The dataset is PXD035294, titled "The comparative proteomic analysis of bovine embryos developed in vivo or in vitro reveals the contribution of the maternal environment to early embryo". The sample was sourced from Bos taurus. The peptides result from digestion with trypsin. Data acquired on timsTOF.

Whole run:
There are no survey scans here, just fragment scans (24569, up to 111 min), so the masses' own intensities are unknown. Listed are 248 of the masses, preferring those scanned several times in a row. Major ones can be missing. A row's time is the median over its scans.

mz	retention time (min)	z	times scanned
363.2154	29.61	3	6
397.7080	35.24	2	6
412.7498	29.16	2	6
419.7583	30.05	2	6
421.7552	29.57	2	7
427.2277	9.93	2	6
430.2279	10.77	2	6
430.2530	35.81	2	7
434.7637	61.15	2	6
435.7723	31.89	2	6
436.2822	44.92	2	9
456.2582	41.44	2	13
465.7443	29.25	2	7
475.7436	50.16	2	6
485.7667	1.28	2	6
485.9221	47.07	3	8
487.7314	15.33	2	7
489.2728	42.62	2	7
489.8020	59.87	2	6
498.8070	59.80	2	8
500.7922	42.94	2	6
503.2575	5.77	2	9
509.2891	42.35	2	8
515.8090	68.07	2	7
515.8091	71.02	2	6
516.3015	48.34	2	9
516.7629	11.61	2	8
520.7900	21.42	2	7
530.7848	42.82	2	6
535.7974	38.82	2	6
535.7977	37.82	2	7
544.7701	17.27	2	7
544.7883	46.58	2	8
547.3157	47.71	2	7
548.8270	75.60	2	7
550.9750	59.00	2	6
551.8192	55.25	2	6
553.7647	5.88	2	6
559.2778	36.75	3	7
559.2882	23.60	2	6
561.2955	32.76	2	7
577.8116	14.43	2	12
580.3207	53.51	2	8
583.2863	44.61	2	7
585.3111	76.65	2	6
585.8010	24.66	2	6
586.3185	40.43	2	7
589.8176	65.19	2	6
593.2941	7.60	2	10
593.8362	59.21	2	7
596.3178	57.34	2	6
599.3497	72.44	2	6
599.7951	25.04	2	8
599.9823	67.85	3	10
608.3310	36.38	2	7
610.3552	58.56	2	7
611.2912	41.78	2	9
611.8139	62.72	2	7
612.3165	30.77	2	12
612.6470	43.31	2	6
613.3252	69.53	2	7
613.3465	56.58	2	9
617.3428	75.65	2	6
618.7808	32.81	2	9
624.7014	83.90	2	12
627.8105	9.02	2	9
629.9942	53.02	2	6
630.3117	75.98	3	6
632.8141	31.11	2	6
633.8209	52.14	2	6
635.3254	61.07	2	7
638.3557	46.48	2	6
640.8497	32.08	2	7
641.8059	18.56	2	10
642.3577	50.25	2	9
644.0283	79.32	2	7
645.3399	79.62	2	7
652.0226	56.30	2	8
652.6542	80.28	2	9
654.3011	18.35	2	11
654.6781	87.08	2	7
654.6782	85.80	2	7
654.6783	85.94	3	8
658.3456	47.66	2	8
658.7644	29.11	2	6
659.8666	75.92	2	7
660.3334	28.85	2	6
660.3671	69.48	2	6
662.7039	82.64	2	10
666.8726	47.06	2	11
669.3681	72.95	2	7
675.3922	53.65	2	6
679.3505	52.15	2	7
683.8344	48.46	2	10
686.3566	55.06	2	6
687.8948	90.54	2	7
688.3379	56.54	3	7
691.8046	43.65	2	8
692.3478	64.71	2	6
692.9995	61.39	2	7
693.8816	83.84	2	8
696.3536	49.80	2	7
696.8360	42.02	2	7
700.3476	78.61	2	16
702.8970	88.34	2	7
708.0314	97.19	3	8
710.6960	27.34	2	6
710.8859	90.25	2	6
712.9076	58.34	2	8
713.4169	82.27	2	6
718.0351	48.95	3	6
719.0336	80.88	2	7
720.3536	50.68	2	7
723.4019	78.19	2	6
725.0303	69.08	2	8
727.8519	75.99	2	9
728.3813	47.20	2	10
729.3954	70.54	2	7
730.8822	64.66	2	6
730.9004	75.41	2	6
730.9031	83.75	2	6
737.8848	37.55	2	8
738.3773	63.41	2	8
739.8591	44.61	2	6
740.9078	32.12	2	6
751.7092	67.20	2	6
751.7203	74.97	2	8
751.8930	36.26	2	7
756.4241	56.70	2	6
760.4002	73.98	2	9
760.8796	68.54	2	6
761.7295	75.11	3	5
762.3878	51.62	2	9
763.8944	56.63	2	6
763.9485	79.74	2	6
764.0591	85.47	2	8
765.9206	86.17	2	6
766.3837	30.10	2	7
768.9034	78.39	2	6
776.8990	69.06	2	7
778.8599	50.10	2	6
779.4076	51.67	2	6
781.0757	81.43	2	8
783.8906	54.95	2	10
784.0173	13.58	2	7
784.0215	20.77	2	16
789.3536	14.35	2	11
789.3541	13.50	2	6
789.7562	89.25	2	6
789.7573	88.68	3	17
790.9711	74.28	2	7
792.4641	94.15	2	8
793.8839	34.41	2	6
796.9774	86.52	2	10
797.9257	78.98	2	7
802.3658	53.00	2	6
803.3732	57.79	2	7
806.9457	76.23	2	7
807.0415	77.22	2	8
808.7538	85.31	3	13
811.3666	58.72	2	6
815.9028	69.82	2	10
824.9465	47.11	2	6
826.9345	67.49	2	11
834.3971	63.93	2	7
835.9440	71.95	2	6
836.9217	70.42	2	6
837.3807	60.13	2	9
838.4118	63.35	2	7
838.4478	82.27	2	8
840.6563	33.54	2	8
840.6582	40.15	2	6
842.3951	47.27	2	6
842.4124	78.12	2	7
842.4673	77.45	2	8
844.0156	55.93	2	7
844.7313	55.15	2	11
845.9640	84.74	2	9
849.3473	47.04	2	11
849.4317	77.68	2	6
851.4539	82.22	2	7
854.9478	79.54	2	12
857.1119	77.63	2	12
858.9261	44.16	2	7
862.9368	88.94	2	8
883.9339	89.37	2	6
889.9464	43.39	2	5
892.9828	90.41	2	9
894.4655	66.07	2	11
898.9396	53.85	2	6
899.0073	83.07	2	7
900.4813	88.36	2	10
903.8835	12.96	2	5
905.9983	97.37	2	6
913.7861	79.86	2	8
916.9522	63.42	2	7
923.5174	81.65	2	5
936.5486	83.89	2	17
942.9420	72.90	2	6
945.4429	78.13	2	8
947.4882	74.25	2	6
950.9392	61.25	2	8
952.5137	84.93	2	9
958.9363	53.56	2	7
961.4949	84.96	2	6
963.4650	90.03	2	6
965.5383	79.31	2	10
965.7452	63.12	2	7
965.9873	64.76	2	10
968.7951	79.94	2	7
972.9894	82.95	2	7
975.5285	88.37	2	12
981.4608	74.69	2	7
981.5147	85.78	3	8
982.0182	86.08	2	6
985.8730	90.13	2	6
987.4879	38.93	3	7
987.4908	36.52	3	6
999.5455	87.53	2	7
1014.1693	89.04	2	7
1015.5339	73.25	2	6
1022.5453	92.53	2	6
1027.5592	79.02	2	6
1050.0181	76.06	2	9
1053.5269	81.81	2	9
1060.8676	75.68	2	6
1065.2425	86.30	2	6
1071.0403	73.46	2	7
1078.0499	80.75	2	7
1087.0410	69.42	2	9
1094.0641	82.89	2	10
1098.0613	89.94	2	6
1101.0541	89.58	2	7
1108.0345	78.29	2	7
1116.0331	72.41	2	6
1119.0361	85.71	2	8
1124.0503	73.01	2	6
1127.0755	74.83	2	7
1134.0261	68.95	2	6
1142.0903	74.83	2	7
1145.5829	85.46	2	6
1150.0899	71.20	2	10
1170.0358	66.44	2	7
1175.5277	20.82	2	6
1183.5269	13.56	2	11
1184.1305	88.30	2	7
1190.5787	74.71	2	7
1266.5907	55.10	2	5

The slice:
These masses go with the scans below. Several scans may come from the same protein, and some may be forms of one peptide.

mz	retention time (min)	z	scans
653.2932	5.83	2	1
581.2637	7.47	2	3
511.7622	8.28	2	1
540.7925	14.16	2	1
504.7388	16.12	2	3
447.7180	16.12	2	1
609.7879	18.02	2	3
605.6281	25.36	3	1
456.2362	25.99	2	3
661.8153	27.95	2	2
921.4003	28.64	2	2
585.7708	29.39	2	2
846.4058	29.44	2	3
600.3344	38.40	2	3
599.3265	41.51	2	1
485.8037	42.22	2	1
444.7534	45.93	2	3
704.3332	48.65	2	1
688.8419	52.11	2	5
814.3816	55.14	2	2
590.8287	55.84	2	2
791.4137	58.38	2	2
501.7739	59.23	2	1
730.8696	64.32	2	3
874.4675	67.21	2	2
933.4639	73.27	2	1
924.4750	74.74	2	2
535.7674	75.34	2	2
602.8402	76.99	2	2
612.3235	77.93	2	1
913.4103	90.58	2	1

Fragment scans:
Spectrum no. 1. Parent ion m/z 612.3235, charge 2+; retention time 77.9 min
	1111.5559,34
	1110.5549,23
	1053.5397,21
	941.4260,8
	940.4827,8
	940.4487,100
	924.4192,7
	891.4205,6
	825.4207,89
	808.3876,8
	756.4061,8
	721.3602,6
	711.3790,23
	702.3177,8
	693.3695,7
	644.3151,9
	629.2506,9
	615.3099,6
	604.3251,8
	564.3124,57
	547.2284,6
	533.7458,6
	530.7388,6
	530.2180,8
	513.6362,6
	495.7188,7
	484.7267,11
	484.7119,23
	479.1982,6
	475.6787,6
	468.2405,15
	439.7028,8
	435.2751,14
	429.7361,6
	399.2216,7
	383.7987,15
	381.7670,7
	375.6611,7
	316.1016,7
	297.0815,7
Ions assigned: 435.2751 is y3; 564.3124 is y4; 711.3790 is y5; 825.4207 is y6; 940.4487 is y7; 1053.5397 is y8; 1110.5549 is y9; 399.2216 is b4; 693.3695 is y5-H2O; 808.3876 is y6-NH3
Candidate: LGIDNFEFIR
Probability correct: 99%

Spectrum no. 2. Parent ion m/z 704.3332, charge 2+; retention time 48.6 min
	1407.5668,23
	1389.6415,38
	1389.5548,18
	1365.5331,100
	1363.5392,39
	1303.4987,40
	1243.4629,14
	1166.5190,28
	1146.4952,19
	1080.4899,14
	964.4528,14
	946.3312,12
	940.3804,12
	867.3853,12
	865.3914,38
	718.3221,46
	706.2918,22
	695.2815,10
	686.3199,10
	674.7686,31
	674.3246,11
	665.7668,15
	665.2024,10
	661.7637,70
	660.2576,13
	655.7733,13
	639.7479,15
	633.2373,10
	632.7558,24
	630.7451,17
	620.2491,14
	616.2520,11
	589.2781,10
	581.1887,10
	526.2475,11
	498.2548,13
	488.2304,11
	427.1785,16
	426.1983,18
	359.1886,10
Ions assigned: 359.1886 is y3; 488.2304 is y4; 589.2781 is y5; 718.3221 is y6; 865.3914 is y7; 964.4528 is y8; 1166.5190 is y10; 426.1983 is b4-H2O; 427.1785 is b4-NH3; 526.2475 is b5-NH3; 1146.4952 is b10-H2O
Candidate: QLSDVFETEDPK
Probability correct: 99%

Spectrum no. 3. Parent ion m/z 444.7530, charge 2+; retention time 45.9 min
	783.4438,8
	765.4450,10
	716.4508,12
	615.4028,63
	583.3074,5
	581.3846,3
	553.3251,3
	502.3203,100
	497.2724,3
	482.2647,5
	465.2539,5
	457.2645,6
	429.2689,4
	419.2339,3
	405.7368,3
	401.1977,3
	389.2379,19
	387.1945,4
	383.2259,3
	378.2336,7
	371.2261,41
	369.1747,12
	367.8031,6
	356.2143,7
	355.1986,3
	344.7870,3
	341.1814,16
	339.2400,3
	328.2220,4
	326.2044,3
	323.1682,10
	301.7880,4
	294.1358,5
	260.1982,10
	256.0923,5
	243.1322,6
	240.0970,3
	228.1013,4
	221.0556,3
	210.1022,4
Ions assigned: 260.1982 is y2; 389.2379 is y3; 502.3203 is y4; 615.4028 is y5; 716.4508 is y6; 371.2261 is y3-H2O; 378.2336 is y7-H2O 2+; 256.0923 is b3-H2O; 369.1747 is b4-H2O; 482.2647 is b5-H2O; 243.1322 is LE internal; 328.2220 is TIL internal; 356.2143 is ILE internal; 457.2645 is TILE internal
Candidate: DGTILELK
Probability correct: 99%

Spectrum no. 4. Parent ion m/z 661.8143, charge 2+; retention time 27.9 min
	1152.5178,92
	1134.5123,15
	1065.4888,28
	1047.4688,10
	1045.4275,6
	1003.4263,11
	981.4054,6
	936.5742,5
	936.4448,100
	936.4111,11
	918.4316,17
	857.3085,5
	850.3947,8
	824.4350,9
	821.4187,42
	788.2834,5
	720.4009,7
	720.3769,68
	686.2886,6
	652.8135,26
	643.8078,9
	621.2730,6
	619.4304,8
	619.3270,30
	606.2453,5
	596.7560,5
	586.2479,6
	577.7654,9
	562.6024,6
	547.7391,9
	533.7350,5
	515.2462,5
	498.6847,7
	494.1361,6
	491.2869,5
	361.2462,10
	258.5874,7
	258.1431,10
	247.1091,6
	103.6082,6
Ions assigned: 361.2462 is y3; 619.3270 is y5; 720.3769 is y6; 821.4187 is y7; 936.4448 is y8; 1065.4888 is y9; 1152.5178 is y10; 258.1431 is b3; 918.4316 is y8-H2O; 1047.4688 is y9-H2O; 1134.5123 is y10-H2O; 686.2886 is b7-H2O; 1045.4275 is b10-H2O; 652.8135 is precursor-H2O 2+
Candidate: GLSEDTTEETLK
Probability correct: 99%

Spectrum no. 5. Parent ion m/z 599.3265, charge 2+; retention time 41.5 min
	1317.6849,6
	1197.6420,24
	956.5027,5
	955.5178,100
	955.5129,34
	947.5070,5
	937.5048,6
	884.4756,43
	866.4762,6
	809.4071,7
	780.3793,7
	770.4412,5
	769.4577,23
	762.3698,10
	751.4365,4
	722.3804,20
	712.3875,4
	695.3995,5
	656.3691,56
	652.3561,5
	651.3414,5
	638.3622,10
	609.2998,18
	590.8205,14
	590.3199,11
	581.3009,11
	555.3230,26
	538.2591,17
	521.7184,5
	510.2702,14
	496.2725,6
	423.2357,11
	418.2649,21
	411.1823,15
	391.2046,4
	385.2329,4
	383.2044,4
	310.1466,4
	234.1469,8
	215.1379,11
Ions assigned: 234.1469 is y2; 418.2649 is y4; 555.3230 is y5; 656.3691 is y6; 769.4577 is y7; 385.2329 is y7 2+; 884.4756 is y8; 955.5178 is y9; 780.3793 is b7; 638.3622 is y6-H2O; 751.4365 is y7-H2O; 866.4762 is y8-H2O; 937.5048 is y9-H2O; 411.1823 is b4-H2O; 762.3698 is b7-H2O; 215.1379 is a2; 590.3199 is precursor-H2O 2+; 590.8205 is precursor-NH3 2+; 1197.6420 is precursor; 423.2357 is ITHA internal
Candidate: EIADITHALSK
Probability correct: 99%

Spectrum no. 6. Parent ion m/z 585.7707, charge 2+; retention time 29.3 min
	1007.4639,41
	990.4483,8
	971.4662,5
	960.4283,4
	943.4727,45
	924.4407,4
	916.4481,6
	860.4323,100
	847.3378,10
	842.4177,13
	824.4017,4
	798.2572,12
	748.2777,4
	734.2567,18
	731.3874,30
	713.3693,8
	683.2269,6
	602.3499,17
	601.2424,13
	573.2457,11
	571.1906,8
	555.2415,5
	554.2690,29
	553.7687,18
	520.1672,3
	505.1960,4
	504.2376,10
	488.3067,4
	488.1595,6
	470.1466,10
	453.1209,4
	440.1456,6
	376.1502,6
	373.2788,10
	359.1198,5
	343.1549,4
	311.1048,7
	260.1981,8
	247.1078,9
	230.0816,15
Ions assigned: 260.1981 is y2; 373.2788 is y3; 488.3067 is y4; 602.3499 is y5; 731.3874 is y6; 860.4323 is y7; 1007.4639 is y8; 504.2376 is y8 2+; 311.1048 is b2; 440.1456 is b3; 683.2269 is b5; 798.2572 is b6; 713.3693 is y6-H2O; 842.4177 is y7-H2O; 943.4727 is y8-CH4SO; 990.4483 is y8-NH3; 247.1078 is b2-CH4SO; 376.1502 is b3-CH4SO; 734.2567 is b6-CH4SO; 847.3378 is b7-CH4SO; 960.4283 is b8-CH4SO; 553.7687 is precursor-CH4SO 2+; 359.1198 is END internal; 488.1595 is EEND internal; 520.1672 is M[Oxidation]EEN internal
Candidate: YM[Oxidation]EENDLLK
Probability correct: 99%

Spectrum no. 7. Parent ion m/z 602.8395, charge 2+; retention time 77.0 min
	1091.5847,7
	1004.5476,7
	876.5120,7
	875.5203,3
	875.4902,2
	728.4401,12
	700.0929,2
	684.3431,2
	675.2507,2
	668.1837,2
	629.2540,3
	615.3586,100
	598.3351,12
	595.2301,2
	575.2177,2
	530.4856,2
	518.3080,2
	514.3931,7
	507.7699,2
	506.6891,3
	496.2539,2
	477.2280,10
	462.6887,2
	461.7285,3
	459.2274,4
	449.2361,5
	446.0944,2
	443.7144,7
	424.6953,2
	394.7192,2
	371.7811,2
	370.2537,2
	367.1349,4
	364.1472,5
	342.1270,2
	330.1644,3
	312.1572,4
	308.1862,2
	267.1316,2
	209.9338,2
Ions assigned: 518.3080 is y4; 615.3586 is y5; 308.1862 is y5 2+; 728.4401 is y6; 875.5203 is y7; 1004.5476 is y8; 1091.5847 is y9; 330.1644 is b3; 477.2280 is b4; 598.3351 is y5-NH3; 312.1572 is b3-H2O; 459.2274 is b4-H2O; 449.2361 is a4; 364.1472 is SEF internal
Candidate: LSEFIPPVFR
Probability correct: 99%

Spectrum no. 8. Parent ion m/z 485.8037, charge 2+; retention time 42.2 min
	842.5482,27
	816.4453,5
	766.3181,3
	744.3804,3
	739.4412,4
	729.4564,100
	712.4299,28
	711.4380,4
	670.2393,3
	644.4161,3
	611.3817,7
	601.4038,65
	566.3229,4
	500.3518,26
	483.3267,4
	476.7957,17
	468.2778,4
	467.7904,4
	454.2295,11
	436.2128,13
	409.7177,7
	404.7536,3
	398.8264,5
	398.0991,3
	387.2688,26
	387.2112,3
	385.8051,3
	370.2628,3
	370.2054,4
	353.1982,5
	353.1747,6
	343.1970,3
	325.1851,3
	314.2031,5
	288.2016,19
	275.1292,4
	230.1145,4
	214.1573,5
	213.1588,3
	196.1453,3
Ions assigned: 288.2016 is y2; 387.2688 is y3; 500.3518 is y4; 601.4038 is y5; 729.4564 is y6; 842.5482 is y7; 370.2054 is b3; 483.3267 is y4-NH3; 712.4299 is y6-NH3; 454.2295 is b4-NH3; 566.3229 is b5-H2O; 476.7957 is precursor-H2O 2+; 213.1588 is LV internal; 314.2031 is TLV internal; 325.1851 is LQT-H2O internal; 343.1970 is LQT internal
Candidate: QLQTLVLR
Probability correct: 99%

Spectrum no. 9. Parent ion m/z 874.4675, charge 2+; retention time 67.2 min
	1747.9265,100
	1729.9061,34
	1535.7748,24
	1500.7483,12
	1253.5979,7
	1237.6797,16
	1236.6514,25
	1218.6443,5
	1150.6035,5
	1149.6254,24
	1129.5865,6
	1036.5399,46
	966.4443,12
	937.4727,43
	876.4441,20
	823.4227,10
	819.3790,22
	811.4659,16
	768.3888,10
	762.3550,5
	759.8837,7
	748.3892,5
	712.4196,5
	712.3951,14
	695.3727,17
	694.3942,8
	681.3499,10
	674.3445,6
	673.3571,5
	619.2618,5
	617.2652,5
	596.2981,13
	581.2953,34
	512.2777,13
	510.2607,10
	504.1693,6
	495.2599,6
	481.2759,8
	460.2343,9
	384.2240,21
Ions assigned: 510.2607 is y4; 581.2953 is y5; 694.3942 is y6; 823.4227 is y7; 937.4727 is y8; 1036.5399 is y9; 1149.6254 is y10; 1236.6514 is y11; 1535.7748 is y14; 768.3888 is y14 2+; 384.2240 is b4; 512.2777 is b5; 712.3951 is b7; 811.4659 is b8; 460.2343 is y8-H2O 2+; 1218.6443 is y11-H2O; 674.3445 is y12-NH3 2+; 759.8837 is y14-NH3 2+; 495.2599 is b5-NH3; 695.3727 is b7-NH3; 1150.6035 is b11-NH3; 1747.9265 is precursor
Candidate: VIGNQSLVNELAYTAR
Probability correct: 99%

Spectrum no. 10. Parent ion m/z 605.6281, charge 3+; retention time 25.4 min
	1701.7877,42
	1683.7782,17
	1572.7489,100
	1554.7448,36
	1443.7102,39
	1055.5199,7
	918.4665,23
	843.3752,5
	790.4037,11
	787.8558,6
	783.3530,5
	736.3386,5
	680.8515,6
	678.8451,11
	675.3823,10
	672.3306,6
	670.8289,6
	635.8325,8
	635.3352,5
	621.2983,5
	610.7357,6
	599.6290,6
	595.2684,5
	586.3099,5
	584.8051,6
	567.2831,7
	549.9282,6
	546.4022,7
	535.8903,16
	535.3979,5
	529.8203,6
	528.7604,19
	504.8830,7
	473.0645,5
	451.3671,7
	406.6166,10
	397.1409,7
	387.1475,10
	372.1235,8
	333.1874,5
Ions assigned: 333.1874 is y3; 675.3823 is y6; 790.4037 is y7; 918.4665 is y8; 1055.5199 is y9; 584.8051 is y10 2+; 635.3352 is y11 2+; 678.8451 is y12 2+; 1443.7102 is y13; 1572.7489 is y14; 1701.7877 is y15; 1554.7448 is y14-H2O; 1683.7782 is y15-H2O; 599.6290 is precursor-H2O 3+
Candidate: LEESSTIHQDQTLTGR
Probability correct: 99%

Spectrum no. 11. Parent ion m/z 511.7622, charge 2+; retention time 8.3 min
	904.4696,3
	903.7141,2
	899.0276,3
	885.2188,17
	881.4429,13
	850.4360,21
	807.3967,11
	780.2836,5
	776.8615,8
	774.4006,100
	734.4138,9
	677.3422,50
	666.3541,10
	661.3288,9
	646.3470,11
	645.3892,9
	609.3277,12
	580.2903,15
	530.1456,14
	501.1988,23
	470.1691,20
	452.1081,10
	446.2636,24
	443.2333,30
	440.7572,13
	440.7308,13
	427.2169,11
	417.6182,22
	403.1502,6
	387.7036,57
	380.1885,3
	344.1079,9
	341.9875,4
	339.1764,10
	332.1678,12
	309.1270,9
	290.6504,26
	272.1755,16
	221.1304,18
Ions assigned: 272.1755 is y2; 677.3422 is y7; 339.1764 is y7 2+; 774.4006 is y8; 387.7036 is y8 2+; 443.2333 is b4; 580.2903 is b5; 290.6504 is b5 2+; 221.1304 is a2
Candidate: FTPPHGGGPR
Probability correct: 99%

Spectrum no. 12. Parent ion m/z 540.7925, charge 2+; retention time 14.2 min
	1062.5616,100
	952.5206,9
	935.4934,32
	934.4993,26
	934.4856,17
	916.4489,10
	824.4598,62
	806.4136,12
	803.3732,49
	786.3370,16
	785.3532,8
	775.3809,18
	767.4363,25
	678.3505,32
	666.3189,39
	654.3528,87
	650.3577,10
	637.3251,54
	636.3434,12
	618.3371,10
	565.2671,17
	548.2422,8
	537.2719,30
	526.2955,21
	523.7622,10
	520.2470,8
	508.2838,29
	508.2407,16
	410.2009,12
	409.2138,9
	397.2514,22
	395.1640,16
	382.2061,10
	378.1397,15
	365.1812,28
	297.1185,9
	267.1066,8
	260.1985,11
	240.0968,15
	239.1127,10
Ions assigned: 260.1985 is y2; 397.2514 is y3; 526.2955 is y4; 654.3528 is y5; 767.4363 is y6; 824.4598 is y7; 952.5206 is y8; 934.4856 is b8; 508.2838 is y4-H2O; 636.3434 is y5-H2O; 637.3251 is y5-NH3; 934.4993 is y8-H2O; 935.4934 is y8-NH3; 239.1127 is b2-H2O; 240.0968 is b2-NH3; 297.1185 is b3-NH3; 409.2138 is b4-H2O; 410.2009 is b4-NH3; 537.2719 is b5-H2O; 666.3189 is b6-H2O; 803.3732 is b7-H2O; 916.4489 is b8-H2O; 267.1066 is EH internal; 395.1640 is QEH internal
Candidate: QQGIQEHLK
Probability correct: 99%

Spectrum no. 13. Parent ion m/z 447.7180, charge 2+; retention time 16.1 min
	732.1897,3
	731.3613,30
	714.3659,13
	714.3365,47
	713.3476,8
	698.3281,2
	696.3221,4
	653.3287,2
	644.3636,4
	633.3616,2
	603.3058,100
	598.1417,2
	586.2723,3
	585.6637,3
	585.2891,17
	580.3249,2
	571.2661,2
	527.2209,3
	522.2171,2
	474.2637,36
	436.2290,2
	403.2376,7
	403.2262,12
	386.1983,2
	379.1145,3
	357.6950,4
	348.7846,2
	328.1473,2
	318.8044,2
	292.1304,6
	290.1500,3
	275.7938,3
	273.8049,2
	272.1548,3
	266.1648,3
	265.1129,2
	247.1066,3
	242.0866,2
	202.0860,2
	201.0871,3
Ions assigned: 290.1500 is y2; 403.2262 is y3; 474.2637 is y4; 603.3058 is y5; 731.3613 is y6; 292.1304 is b2; 386.1983 is y3-NH3; 585.2891 is y5-H2O; 586.2723 is y5-NH3; 713.3476 is y6-H2O; 714.3365 is y6-NH3; 201.0871 is EA internal
Candidate: YQEALDR
Probability correct: 99%

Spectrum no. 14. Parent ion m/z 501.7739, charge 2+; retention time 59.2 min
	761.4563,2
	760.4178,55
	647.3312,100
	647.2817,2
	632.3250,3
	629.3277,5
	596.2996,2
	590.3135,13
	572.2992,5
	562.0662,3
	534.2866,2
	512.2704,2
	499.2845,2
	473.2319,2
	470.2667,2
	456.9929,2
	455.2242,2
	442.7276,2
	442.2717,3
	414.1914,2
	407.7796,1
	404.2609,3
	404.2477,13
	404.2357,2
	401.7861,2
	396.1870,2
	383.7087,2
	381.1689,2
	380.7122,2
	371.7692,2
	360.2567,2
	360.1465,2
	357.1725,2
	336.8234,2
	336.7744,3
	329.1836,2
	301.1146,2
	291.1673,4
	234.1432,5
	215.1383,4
Ions assigned: 590.3135 is y5; 647.3312 is y6; 760.4178 is y7; 380.7122 is y7 2+
Candidate: KNLGGNPFR
Probability correct: 80%

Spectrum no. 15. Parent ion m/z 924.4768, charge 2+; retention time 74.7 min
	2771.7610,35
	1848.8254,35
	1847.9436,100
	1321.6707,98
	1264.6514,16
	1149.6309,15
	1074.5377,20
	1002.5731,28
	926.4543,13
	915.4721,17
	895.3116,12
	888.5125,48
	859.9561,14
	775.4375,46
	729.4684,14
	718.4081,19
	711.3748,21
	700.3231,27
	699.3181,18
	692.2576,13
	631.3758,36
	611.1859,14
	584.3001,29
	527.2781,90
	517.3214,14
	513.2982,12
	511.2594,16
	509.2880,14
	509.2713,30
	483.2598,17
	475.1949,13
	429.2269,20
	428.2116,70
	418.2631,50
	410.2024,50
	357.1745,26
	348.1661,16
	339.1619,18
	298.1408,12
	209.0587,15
Ions assigned: 418.2631 is y4; 631.3758 is y6; 718.4081 is y7; 775.4375 is y8; 888.5125 is y9; 1002.5731 is y10; 1149.6309 is y11; 1264.6514 is y12; 1321.6707 is y13; 859.9561 is y17 2+; 357.1745 is b3; 428.2116 is b4; 527.2781 is b5; 584.3001 is b6; 699.3181 is b7; 339.1619 is b3-H2O; 410.2024 is b4-H2O; 509.2713 is b5-H2O; 915.4721 is precursor-H2O 2+; 1847.9436 is precursor
Candidate: ENLAVGDFNLGSNVSLAK
Probability correct: 99%

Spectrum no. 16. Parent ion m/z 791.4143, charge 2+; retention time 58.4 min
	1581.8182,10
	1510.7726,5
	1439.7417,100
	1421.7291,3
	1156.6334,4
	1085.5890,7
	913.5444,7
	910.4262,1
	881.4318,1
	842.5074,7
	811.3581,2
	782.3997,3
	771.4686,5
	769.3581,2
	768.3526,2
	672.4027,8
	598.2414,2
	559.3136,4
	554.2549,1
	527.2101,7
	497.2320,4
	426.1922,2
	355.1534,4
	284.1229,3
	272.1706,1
Ions assigned: 272.1706 is y2; 559.3136 is y5; 672.4027 is y6; 771.4686 is y7; 842.5074 is y8; 913.5444 is y9; 1085.5890 is y11; 1156.6334 is y12; 1439.7417 is y15; 1510.7726 is y16; 426.1922 is b5; 497.2320 is b6; 554.2549 is b7; 811.3581 is b10; 910.4262 is b11; 1421.7291 is y15-H2O; 782.3997 is precursor-H2O 2+; 1581.8182 is precursor; 284.1229 is PGE internal; 527.2101 is PGEAGD internal
Candidate: AAPGEAGDAAVLSSLPR
Probability correct: 99%

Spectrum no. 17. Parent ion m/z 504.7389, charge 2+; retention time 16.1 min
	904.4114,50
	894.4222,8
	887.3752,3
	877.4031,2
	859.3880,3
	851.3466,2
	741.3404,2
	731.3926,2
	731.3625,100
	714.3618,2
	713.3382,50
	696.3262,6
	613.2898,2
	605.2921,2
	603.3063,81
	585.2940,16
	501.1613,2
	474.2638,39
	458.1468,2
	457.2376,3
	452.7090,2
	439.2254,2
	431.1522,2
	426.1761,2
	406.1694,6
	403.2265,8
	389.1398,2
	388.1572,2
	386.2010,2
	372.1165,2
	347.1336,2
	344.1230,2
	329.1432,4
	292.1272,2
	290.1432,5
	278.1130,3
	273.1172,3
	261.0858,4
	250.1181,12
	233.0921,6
Against scan 13, the neutral mass is about 114.04 Da heavier. Shared peaks include scan 13's y2, y3, y4, y5 and y6. Moved by the same mass: that scan's b2 to 406.1694 (b3 here).
Ions assigned: 290.1432 is y2; 403.2265 is y3; 474.2638 is y4; 603.3063 is y5; 731.3625 is y6; 894.4222 is y7; 278.1130 is b2; 406.1694 is b3; 273.1172 is y2-NH3; 386.2010 is y3-NH3; 457.2376 is y4-NH3; 585.2940 is y5-H2O; 877.4031 is y7-NH3; 261.0858 is b2-NH3; 388.1572 is b3-H2O; 389.1398 is b3-NH3; 250.1181 is a2; 292.1272 is YQ internal; 329.1432 is QEA internal
Candidate: NYQEALDR
Probability correct: 99%

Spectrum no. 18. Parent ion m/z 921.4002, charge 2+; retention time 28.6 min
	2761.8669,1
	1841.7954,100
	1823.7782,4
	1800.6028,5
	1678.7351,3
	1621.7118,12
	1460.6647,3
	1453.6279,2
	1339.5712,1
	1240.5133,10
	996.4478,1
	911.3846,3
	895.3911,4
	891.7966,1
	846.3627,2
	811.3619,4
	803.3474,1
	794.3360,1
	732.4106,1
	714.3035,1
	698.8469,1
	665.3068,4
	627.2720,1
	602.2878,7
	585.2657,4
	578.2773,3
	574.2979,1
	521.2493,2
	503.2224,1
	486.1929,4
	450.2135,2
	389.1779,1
Ions assigned: 450.2135 is y4; 521.2493 is y5; 578.2773 is y6; 665.3068 is y7; 895.3911 is y9; 996.4478 is y10; 1240.5133 is y12; 1339.5712 is y13; 1453.6279 is y14; 1621.7118 is y16; 811.3619 is y16 2+; 1678.7351 is y17; 389.1779 is b4; 503.2224 is b5; 602.2878 is b6; 846.3627 is b8; 486.1929 is b5-NH3; 585.2657 is b6-NH3; 714.3035 is b7-NH3; 574.2979 is a6; 1841.7954 is precursor
Candidate: YGPANVEDTTESGATDSK
Probability correct: 99%

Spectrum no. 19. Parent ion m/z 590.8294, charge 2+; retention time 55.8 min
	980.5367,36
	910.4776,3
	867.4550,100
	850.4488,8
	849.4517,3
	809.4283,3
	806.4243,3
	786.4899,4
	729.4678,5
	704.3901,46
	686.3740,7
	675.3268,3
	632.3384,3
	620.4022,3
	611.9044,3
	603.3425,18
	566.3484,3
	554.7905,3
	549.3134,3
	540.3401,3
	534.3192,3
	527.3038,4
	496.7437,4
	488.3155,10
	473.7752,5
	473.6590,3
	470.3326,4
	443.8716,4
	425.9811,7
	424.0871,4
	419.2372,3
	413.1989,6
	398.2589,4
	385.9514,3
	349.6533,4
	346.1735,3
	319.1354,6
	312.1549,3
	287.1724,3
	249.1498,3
Ions assigned: 488.3155 is y4; 603.3425 is y5; 704.3901 is y6; 867.4550 is y7; 980.5367 is y8; 686.3740 is y6-H2O; 675.3268 is b6-H2O
Candidate: SLIYTDTLVR
Probability correct: 99%

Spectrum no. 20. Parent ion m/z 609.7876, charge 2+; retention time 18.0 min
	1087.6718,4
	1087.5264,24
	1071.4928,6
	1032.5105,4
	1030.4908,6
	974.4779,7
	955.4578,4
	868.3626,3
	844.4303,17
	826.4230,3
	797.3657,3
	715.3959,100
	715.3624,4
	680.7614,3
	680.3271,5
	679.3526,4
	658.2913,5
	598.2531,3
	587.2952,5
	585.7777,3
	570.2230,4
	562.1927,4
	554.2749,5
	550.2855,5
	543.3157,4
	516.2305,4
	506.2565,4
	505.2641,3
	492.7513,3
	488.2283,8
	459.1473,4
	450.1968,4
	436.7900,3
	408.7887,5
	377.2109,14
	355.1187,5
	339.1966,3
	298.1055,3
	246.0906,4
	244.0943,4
Ions assigned: 505.2641 is y4; 715.3959 is y6; 844.4303 is y7; 1030.4908 is y9; 1087.5264 is y10; 246.0906 is b3; 488.2283 is y4-NH3; 826.4230 is y7-H2O; 955.4578 is y8-H2O; 244.0943 is GGE internal
Candidate: MGGEEPLQTEK
Probability correct: 99%

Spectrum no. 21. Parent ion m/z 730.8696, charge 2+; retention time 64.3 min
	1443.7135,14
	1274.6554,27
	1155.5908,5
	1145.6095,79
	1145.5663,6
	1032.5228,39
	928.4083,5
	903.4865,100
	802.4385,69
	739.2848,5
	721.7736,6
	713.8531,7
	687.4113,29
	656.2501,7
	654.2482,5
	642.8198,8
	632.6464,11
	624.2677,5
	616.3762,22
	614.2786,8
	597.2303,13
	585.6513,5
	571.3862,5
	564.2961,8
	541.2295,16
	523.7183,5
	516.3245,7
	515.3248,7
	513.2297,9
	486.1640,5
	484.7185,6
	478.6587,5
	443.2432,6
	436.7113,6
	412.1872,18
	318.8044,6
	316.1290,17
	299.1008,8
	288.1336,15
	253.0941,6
Ions assigned: 515.3248 is y4; 616.3762 is y5; 687.4113 is y6; 802.4385 is y7; 903.4865 is y8; 1032.5228 is y9; 1145.6095 is y10; 1274.6554 is y11; 316.1290 is b2; 443.2432 is y8-H2O 2+; 928.4083 is b8-H2O; 288.1336 is a2
Candidate: WELETDATVLQR
Probability correct: 99%

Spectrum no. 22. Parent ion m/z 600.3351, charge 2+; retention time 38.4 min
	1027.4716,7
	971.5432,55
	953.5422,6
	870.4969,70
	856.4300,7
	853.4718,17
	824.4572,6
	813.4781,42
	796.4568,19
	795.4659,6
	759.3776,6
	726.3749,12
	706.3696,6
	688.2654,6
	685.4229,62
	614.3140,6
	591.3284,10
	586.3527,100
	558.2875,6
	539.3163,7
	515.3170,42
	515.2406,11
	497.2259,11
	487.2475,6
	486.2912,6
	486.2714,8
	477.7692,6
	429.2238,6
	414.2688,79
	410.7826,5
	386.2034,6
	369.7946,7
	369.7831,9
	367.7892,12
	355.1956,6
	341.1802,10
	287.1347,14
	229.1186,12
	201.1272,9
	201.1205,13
Ions assigned: 414.2688 is y4; 515.3170 is y5; 586.3527 is y6; 685.4229 is y7; 813.4781 is y8; 870.4969 is y9; 971.5432 is y10; 486.2714 is y10 2+; 229.1186 is b2; 515.2406 is b5; 614.3140 is b6; 795.4659 is y8-H2O; 796.4568 is y8-NH3; 853.4718 is y9-NH3; 953.5422 is y10-H2O; 477.7692 is y10-NH3 2+; 497.2259 is b5-H2O; 201.1205 is a2; 487.2475 is a5; 591.3284 is precursor-H2O 2+; 287.1347 is TGQ internal; 341.1802 is ATPA internal; 386.2034 is TGQV internal
Candidate: DLTGQVATPAVK
Probability correct: 99%

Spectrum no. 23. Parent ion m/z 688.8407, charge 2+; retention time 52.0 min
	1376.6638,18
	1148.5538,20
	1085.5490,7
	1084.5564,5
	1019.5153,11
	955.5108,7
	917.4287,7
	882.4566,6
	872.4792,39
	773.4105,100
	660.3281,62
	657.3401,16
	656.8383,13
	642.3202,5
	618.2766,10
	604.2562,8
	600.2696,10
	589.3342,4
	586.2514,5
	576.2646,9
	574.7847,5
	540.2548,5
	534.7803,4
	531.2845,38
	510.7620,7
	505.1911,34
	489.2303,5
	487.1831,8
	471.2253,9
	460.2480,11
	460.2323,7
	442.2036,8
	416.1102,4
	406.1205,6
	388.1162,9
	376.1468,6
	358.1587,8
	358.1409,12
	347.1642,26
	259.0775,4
Ions assigned: 347.1642 is y3; 460.2480 is y4; 531.2845 is y5; 660.3281 is y6; 773.4105 is y7; 872.4792 is y8; 1019.5153 is y9; 1148.5538 is y10; 574.7847 is y10 2+; 358.1587 is b3; 505.1911 is b4; 604.2562 is b5; 917.4287 is b8; 642.3202 is y6-H2O; 955.5108 is y9-CH4SO; 1084.5564 is y10-CH4SO; 487.1831 is b4-H2O; 586.2514 is b5-H2O; 576.2646 is a5; 656.8383 is precursor-CH4SO 2+; 1376.6638 is precursor; 657.3401 is precursor-CH4SO 2+ iso1
Candidate: VEEM[Oxidation]VLEAIGDR
Probability correct: 99%

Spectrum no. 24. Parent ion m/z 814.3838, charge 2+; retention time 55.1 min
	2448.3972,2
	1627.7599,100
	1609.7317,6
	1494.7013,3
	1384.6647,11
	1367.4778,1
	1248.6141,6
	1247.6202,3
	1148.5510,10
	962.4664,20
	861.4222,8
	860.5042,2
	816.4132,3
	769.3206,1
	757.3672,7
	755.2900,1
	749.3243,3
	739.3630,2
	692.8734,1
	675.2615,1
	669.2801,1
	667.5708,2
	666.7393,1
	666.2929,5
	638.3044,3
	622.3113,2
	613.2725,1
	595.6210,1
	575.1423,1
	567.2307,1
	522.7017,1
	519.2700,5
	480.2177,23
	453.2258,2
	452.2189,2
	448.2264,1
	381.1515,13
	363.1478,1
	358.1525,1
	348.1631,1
Ions assigned: 448.2264 is y3; 519.2700 is y4; 861.4222 is y8; 962.4664 is y9; 1148.5510 is y10; 1247.6202 is y11; 1384.6647 is y12; 381.1515 is b3; 480.2177 is b4; 666.2929 is b5; 1494.7013 is y13-H2O; 363.1478 is b3-H2O; 749.3243 is b6-H2O; 638.3044 is a5; 1627.7599 is precursor
Candidate: DQHVWTGGLDAC[Carbamidomethyl]LR
Probability correct: 99%

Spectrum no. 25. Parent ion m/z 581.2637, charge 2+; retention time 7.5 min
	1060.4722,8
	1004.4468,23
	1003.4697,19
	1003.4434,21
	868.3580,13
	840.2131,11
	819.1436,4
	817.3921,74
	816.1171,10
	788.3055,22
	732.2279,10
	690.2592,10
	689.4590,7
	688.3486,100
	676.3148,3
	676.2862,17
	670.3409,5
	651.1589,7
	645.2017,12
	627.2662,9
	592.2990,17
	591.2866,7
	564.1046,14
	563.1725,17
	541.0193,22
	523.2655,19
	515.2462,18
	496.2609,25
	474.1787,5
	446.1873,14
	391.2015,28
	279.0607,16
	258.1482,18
Ions assigned: 688.3486 is y6; 817.3921 is y7; 1003.4697 is y9; 1060.4722 is y10; 474.1787 is b5; 258.1482 is y2-H2O; 670.3409 is y6-H2O; 868.3580 is b9-H2O; 446.1873 is a5
Candidate: TGGEEPSEVEK
Probability correct: 90%

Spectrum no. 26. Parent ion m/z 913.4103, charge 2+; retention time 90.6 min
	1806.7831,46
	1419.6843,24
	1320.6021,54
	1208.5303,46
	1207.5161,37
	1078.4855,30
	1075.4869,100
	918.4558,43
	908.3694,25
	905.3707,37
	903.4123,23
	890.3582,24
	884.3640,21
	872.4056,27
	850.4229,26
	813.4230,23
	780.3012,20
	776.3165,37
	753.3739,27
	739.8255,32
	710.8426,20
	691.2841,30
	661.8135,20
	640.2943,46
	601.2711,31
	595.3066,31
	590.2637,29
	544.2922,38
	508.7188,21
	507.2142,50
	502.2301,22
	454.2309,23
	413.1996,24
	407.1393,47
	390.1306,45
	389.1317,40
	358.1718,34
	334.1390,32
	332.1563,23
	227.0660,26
Ions assigned: 407.1393 is y4; 908.3694 is y8; 544.2922 is b5; 918.4558 is b8; 1078.4855 is b9; 1207.5161 is b10; 1320.6021 is b11; 1419.6843 is b12; 389.1317 is y4-H2O; 601.2711 is y6-H2O; 890.3582 is y8-H2O; 502.2301 is C[Carbamidomethyl]ELV internal
Candidate: ITSLENM[Oxidation]LC[Carbamidomethyl]ELVDGTD
Probability correct: 90%

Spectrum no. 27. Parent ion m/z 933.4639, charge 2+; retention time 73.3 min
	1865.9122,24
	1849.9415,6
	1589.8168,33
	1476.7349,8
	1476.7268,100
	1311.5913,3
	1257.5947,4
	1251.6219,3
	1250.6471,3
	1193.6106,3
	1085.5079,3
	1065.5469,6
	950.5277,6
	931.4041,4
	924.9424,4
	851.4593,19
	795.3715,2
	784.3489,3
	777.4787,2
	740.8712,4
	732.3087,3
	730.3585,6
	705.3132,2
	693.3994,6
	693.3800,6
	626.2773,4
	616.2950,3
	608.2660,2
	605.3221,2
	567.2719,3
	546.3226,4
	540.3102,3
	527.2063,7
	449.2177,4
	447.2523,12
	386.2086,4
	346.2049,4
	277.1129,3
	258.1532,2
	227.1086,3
Ions assigned: 346.2049 is y3; 447.2523 is y4; 546.3226 is y5; 693.3994 is y6; 851.4593 is y8; 950.5277 is y9; 1065.5469 is y10; 1193.6106 is y11; 1250.6471 is y12; 1476.7349 is y14; 1589.8168 is y15; 277.1129 is b2; 616.2950 is b5; 730.3585 is y14-NH3 2+; 784.3489 is b7-NH3; 924.9424 is precursor-NH3 2+; 1865.9122 is precursor; 527.2063 is PEGQD internal; 626.2773 is PEGQDV internal
Candidate: EFLPEGQDVSAFVTAQK
Probability correct: 99%

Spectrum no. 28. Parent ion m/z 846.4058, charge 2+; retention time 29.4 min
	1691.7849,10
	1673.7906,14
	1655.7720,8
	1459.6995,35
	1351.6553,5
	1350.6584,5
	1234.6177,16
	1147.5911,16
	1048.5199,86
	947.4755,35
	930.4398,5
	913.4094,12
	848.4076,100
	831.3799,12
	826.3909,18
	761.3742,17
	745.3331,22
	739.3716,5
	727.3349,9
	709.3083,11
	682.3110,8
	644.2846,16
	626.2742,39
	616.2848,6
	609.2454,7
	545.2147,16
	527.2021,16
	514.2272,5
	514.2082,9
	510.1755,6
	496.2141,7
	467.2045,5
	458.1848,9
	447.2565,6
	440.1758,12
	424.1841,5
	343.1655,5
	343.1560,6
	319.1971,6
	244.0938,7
Ions assigned: 319.1971 is y3; 447.2565 is y4; 761.3742 is y7; 848.4076 is y8; 947.4755 is y9; 1048.5199 is y10; 1147.5911 is y11; 1234.6177 is y12; 343.1655 is b3; 458.1848 is b4; 545.2147 is b5; 644.2846 is b6; 745.3331 is b7; 831.3799 is y8-NH3; 930.4398 is y9-NH3; 1459.6995 is y14-H2O; 440.1758 is b4-H2O; 527.2021 is b5-H2O; 626.2742 is b6-H2O; 727.3349 is b7-H2O; 826.3909 is b8-H2O; 913.4094 is b9-H2O; 244.0938 is QD internal
Candidate: DVQDSVTVSNEAQTAK
Probability correct: 99%

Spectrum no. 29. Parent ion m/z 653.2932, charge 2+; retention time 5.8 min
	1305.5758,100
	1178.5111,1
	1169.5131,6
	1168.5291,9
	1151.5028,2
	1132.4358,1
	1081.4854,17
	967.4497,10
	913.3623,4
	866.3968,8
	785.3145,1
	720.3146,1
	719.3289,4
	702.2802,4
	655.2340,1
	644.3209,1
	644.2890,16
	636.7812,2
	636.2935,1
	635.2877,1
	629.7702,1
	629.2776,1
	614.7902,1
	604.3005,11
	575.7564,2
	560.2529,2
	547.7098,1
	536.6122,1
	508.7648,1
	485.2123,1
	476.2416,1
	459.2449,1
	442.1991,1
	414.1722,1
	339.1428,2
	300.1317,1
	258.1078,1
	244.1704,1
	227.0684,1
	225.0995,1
Ions assigned: 476.2416 is y4; 604.3005 is y5; 719.3289 is y6; 866.3968 is y7; 967.4497 is y8; 1081.4854 is y9; 1168.5291 is y10; 225.0995 is b2; 339.1428 is b3; 702.2802 is b6; 1151.5028 is y10-NH3; 575.7564 is y10-H2O 2+; 913.3623 is b8-H2O; 644.2890 is precursor-H2O 2+; 1305.5758 is precursor
Candidate: HSNTFDQTAER
Probability correct: 99%

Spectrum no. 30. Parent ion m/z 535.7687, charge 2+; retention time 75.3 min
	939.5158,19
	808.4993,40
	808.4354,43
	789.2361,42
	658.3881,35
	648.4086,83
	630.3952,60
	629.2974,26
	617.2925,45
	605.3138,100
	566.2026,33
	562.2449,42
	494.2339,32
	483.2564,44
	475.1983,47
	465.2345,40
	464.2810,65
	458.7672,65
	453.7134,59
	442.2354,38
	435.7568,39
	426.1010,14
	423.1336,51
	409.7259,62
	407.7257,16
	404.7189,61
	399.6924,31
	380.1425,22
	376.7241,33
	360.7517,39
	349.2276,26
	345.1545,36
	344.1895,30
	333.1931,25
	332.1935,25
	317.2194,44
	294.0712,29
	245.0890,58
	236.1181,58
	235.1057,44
Ions assigned: 317.2194 is y3; 464.2810 is y4; 648.4086 is y6; 808.4354 is y7; 404.7189 is y7 2+; 423.1336 is b3; 245.0890 is b2-H2O; 235.1057 is a2; 332.1935 is LAF internal
Candidate: DFC[Carbamidomethyl]LAFIGK
Probability correct: 98%

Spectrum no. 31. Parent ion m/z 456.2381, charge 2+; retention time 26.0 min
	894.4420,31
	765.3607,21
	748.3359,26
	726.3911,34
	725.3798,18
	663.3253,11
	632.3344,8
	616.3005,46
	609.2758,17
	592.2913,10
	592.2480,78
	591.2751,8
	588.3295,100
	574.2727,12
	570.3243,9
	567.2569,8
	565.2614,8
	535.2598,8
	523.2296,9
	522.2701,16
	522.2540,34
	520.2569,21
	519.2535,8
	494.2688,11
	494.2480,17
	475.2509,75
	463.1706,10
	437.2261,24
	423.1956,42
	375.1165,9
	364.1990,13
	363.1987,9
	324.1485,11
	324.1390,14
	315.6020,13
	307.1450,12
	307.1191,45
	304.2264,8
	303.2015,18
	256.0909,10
Ions assigned: 303.2015 is y3; 475.2509 is y5; 588.3295 is y6; 725.3798 is y7; 363.1987 is y7 2+; 324.1485 is b2; 437.2261 is b3; 494.2480 is b4; 609.2758 is b5; 765.3607 is b7; 570.3243 is y6-H2O; 591.2751 is b5-H2O; 423.1956 is HIGD internal
Candidate: WHIGDVGK
Probability correct: 99%

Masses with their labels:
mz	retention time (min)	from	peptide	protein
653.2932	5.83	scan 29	HSNTFDQTAER	TSC22D2
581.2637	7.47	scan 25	TGGEEPSEVEK	PALM3
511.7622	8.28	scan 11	FTPPHGGGPR	NACHT domain-containing protein (G3N2C1)
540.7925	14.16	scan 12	QQGIQEHLK	TLE6
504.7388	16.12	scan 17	NYQEALDR	TLE6
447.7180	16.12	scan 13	YQEALDR	TLE6
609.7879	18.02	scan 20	MGGEEPLQTEK	PALM3
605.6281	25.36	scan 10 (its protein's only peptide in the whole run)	LEESSTIHQDQTLTGR	SRPK1 (rests on one peptide)
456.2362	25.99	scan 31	WHIGDVGK	NACHT domain-containing protein (G3N2C1)
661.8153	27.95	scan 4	GLSEDTTEETLK	NCL
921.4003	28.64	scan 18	YGPANVEDTTESGATDSK	EEF1B
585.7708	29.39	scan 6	YM[Oxidation]EENDLLK	BCAP31
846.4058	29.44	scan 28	DVQDSVTVSNEAQTAK	CAPZA1
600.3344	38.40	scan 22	DLTGQVATPAVK	MAP1B
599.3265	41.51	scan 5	EIADITHALSK	RAB3GAP1
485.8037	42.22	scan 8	QLQTLVLR	NACHT domain-containing protein (G3N2C1)
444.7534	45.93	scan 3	DGTILELK	TLE6
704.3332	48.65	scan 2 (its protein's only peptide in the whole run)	QLSDVFETEDPK	CDCA3 (rests on one peptide)
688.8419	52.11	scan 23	VEEM[Oxidation]VLEAIGDR	PALM3
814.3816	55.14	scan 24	DQHVWTGGLDAC[Carbamidomethyl]LR	TLE6
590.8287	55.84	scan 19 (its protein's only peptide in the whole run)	SLIYTDTLVR	NHSL1 (rests on one peptide)
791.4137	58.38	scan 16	AAPGEAGDAAVLSSLPR	RMDN3
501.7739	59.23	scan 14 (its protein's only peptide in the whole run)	KNLGGNPFR (uncertain)	N4BP2, if the peptide is right (rests on one peptide)
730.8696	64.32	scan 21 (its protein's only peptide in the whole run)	WELETDATVLQR	SLBP2 (rests on one peptide)
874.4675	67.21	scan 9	VIGNQSLVNELAYTAR	ECH1
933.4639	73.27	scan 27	EFLPEGQDVSAFVTAQK	EIF4G1
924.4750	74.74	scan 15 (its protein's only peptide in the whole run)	ENLAVGDFNLGSNVSLAK	STK31 (rests on one peptide)
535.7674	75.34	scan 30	DFC[Carbamidomethyl]LAFIGK	NACHT domain-containing protein (G3N2C1)
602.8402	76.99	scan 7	LSEFIPPVFR	WASHC5
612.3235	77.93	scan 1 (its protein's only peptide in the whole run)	LGIDNFEFIR	PRKCH (rests on one peptide)
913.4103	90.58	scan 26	ITSLENM[Oxidation]LC[Carbamidomethyl]ELVDGTD	CORO6

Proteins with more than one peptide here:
- Scans 3, 12, 13, 17 and 24: 5 peptides of Transducin-like enhancer protein 6 (TLE6, A0AAA9ST08). These scans cover residues 12-19, 46-54, 463-476 and 533-540 of its 604 residues.
- Scans 8, 11, 30 and 31: 4 peptides of NACHT domain-containing protein (LOC100301263, G3N2C1). These scans cover residues 303-312, 404-411, 622-630 and 776-783 of its 937 residues.
- Scans 20, 23 and 25: 3 peptides of Paralemmin 3 (PALM3, A0A3Q1LZW1). These scans cover residues 259-270, 590-600 and 612-622 of its 762 residues.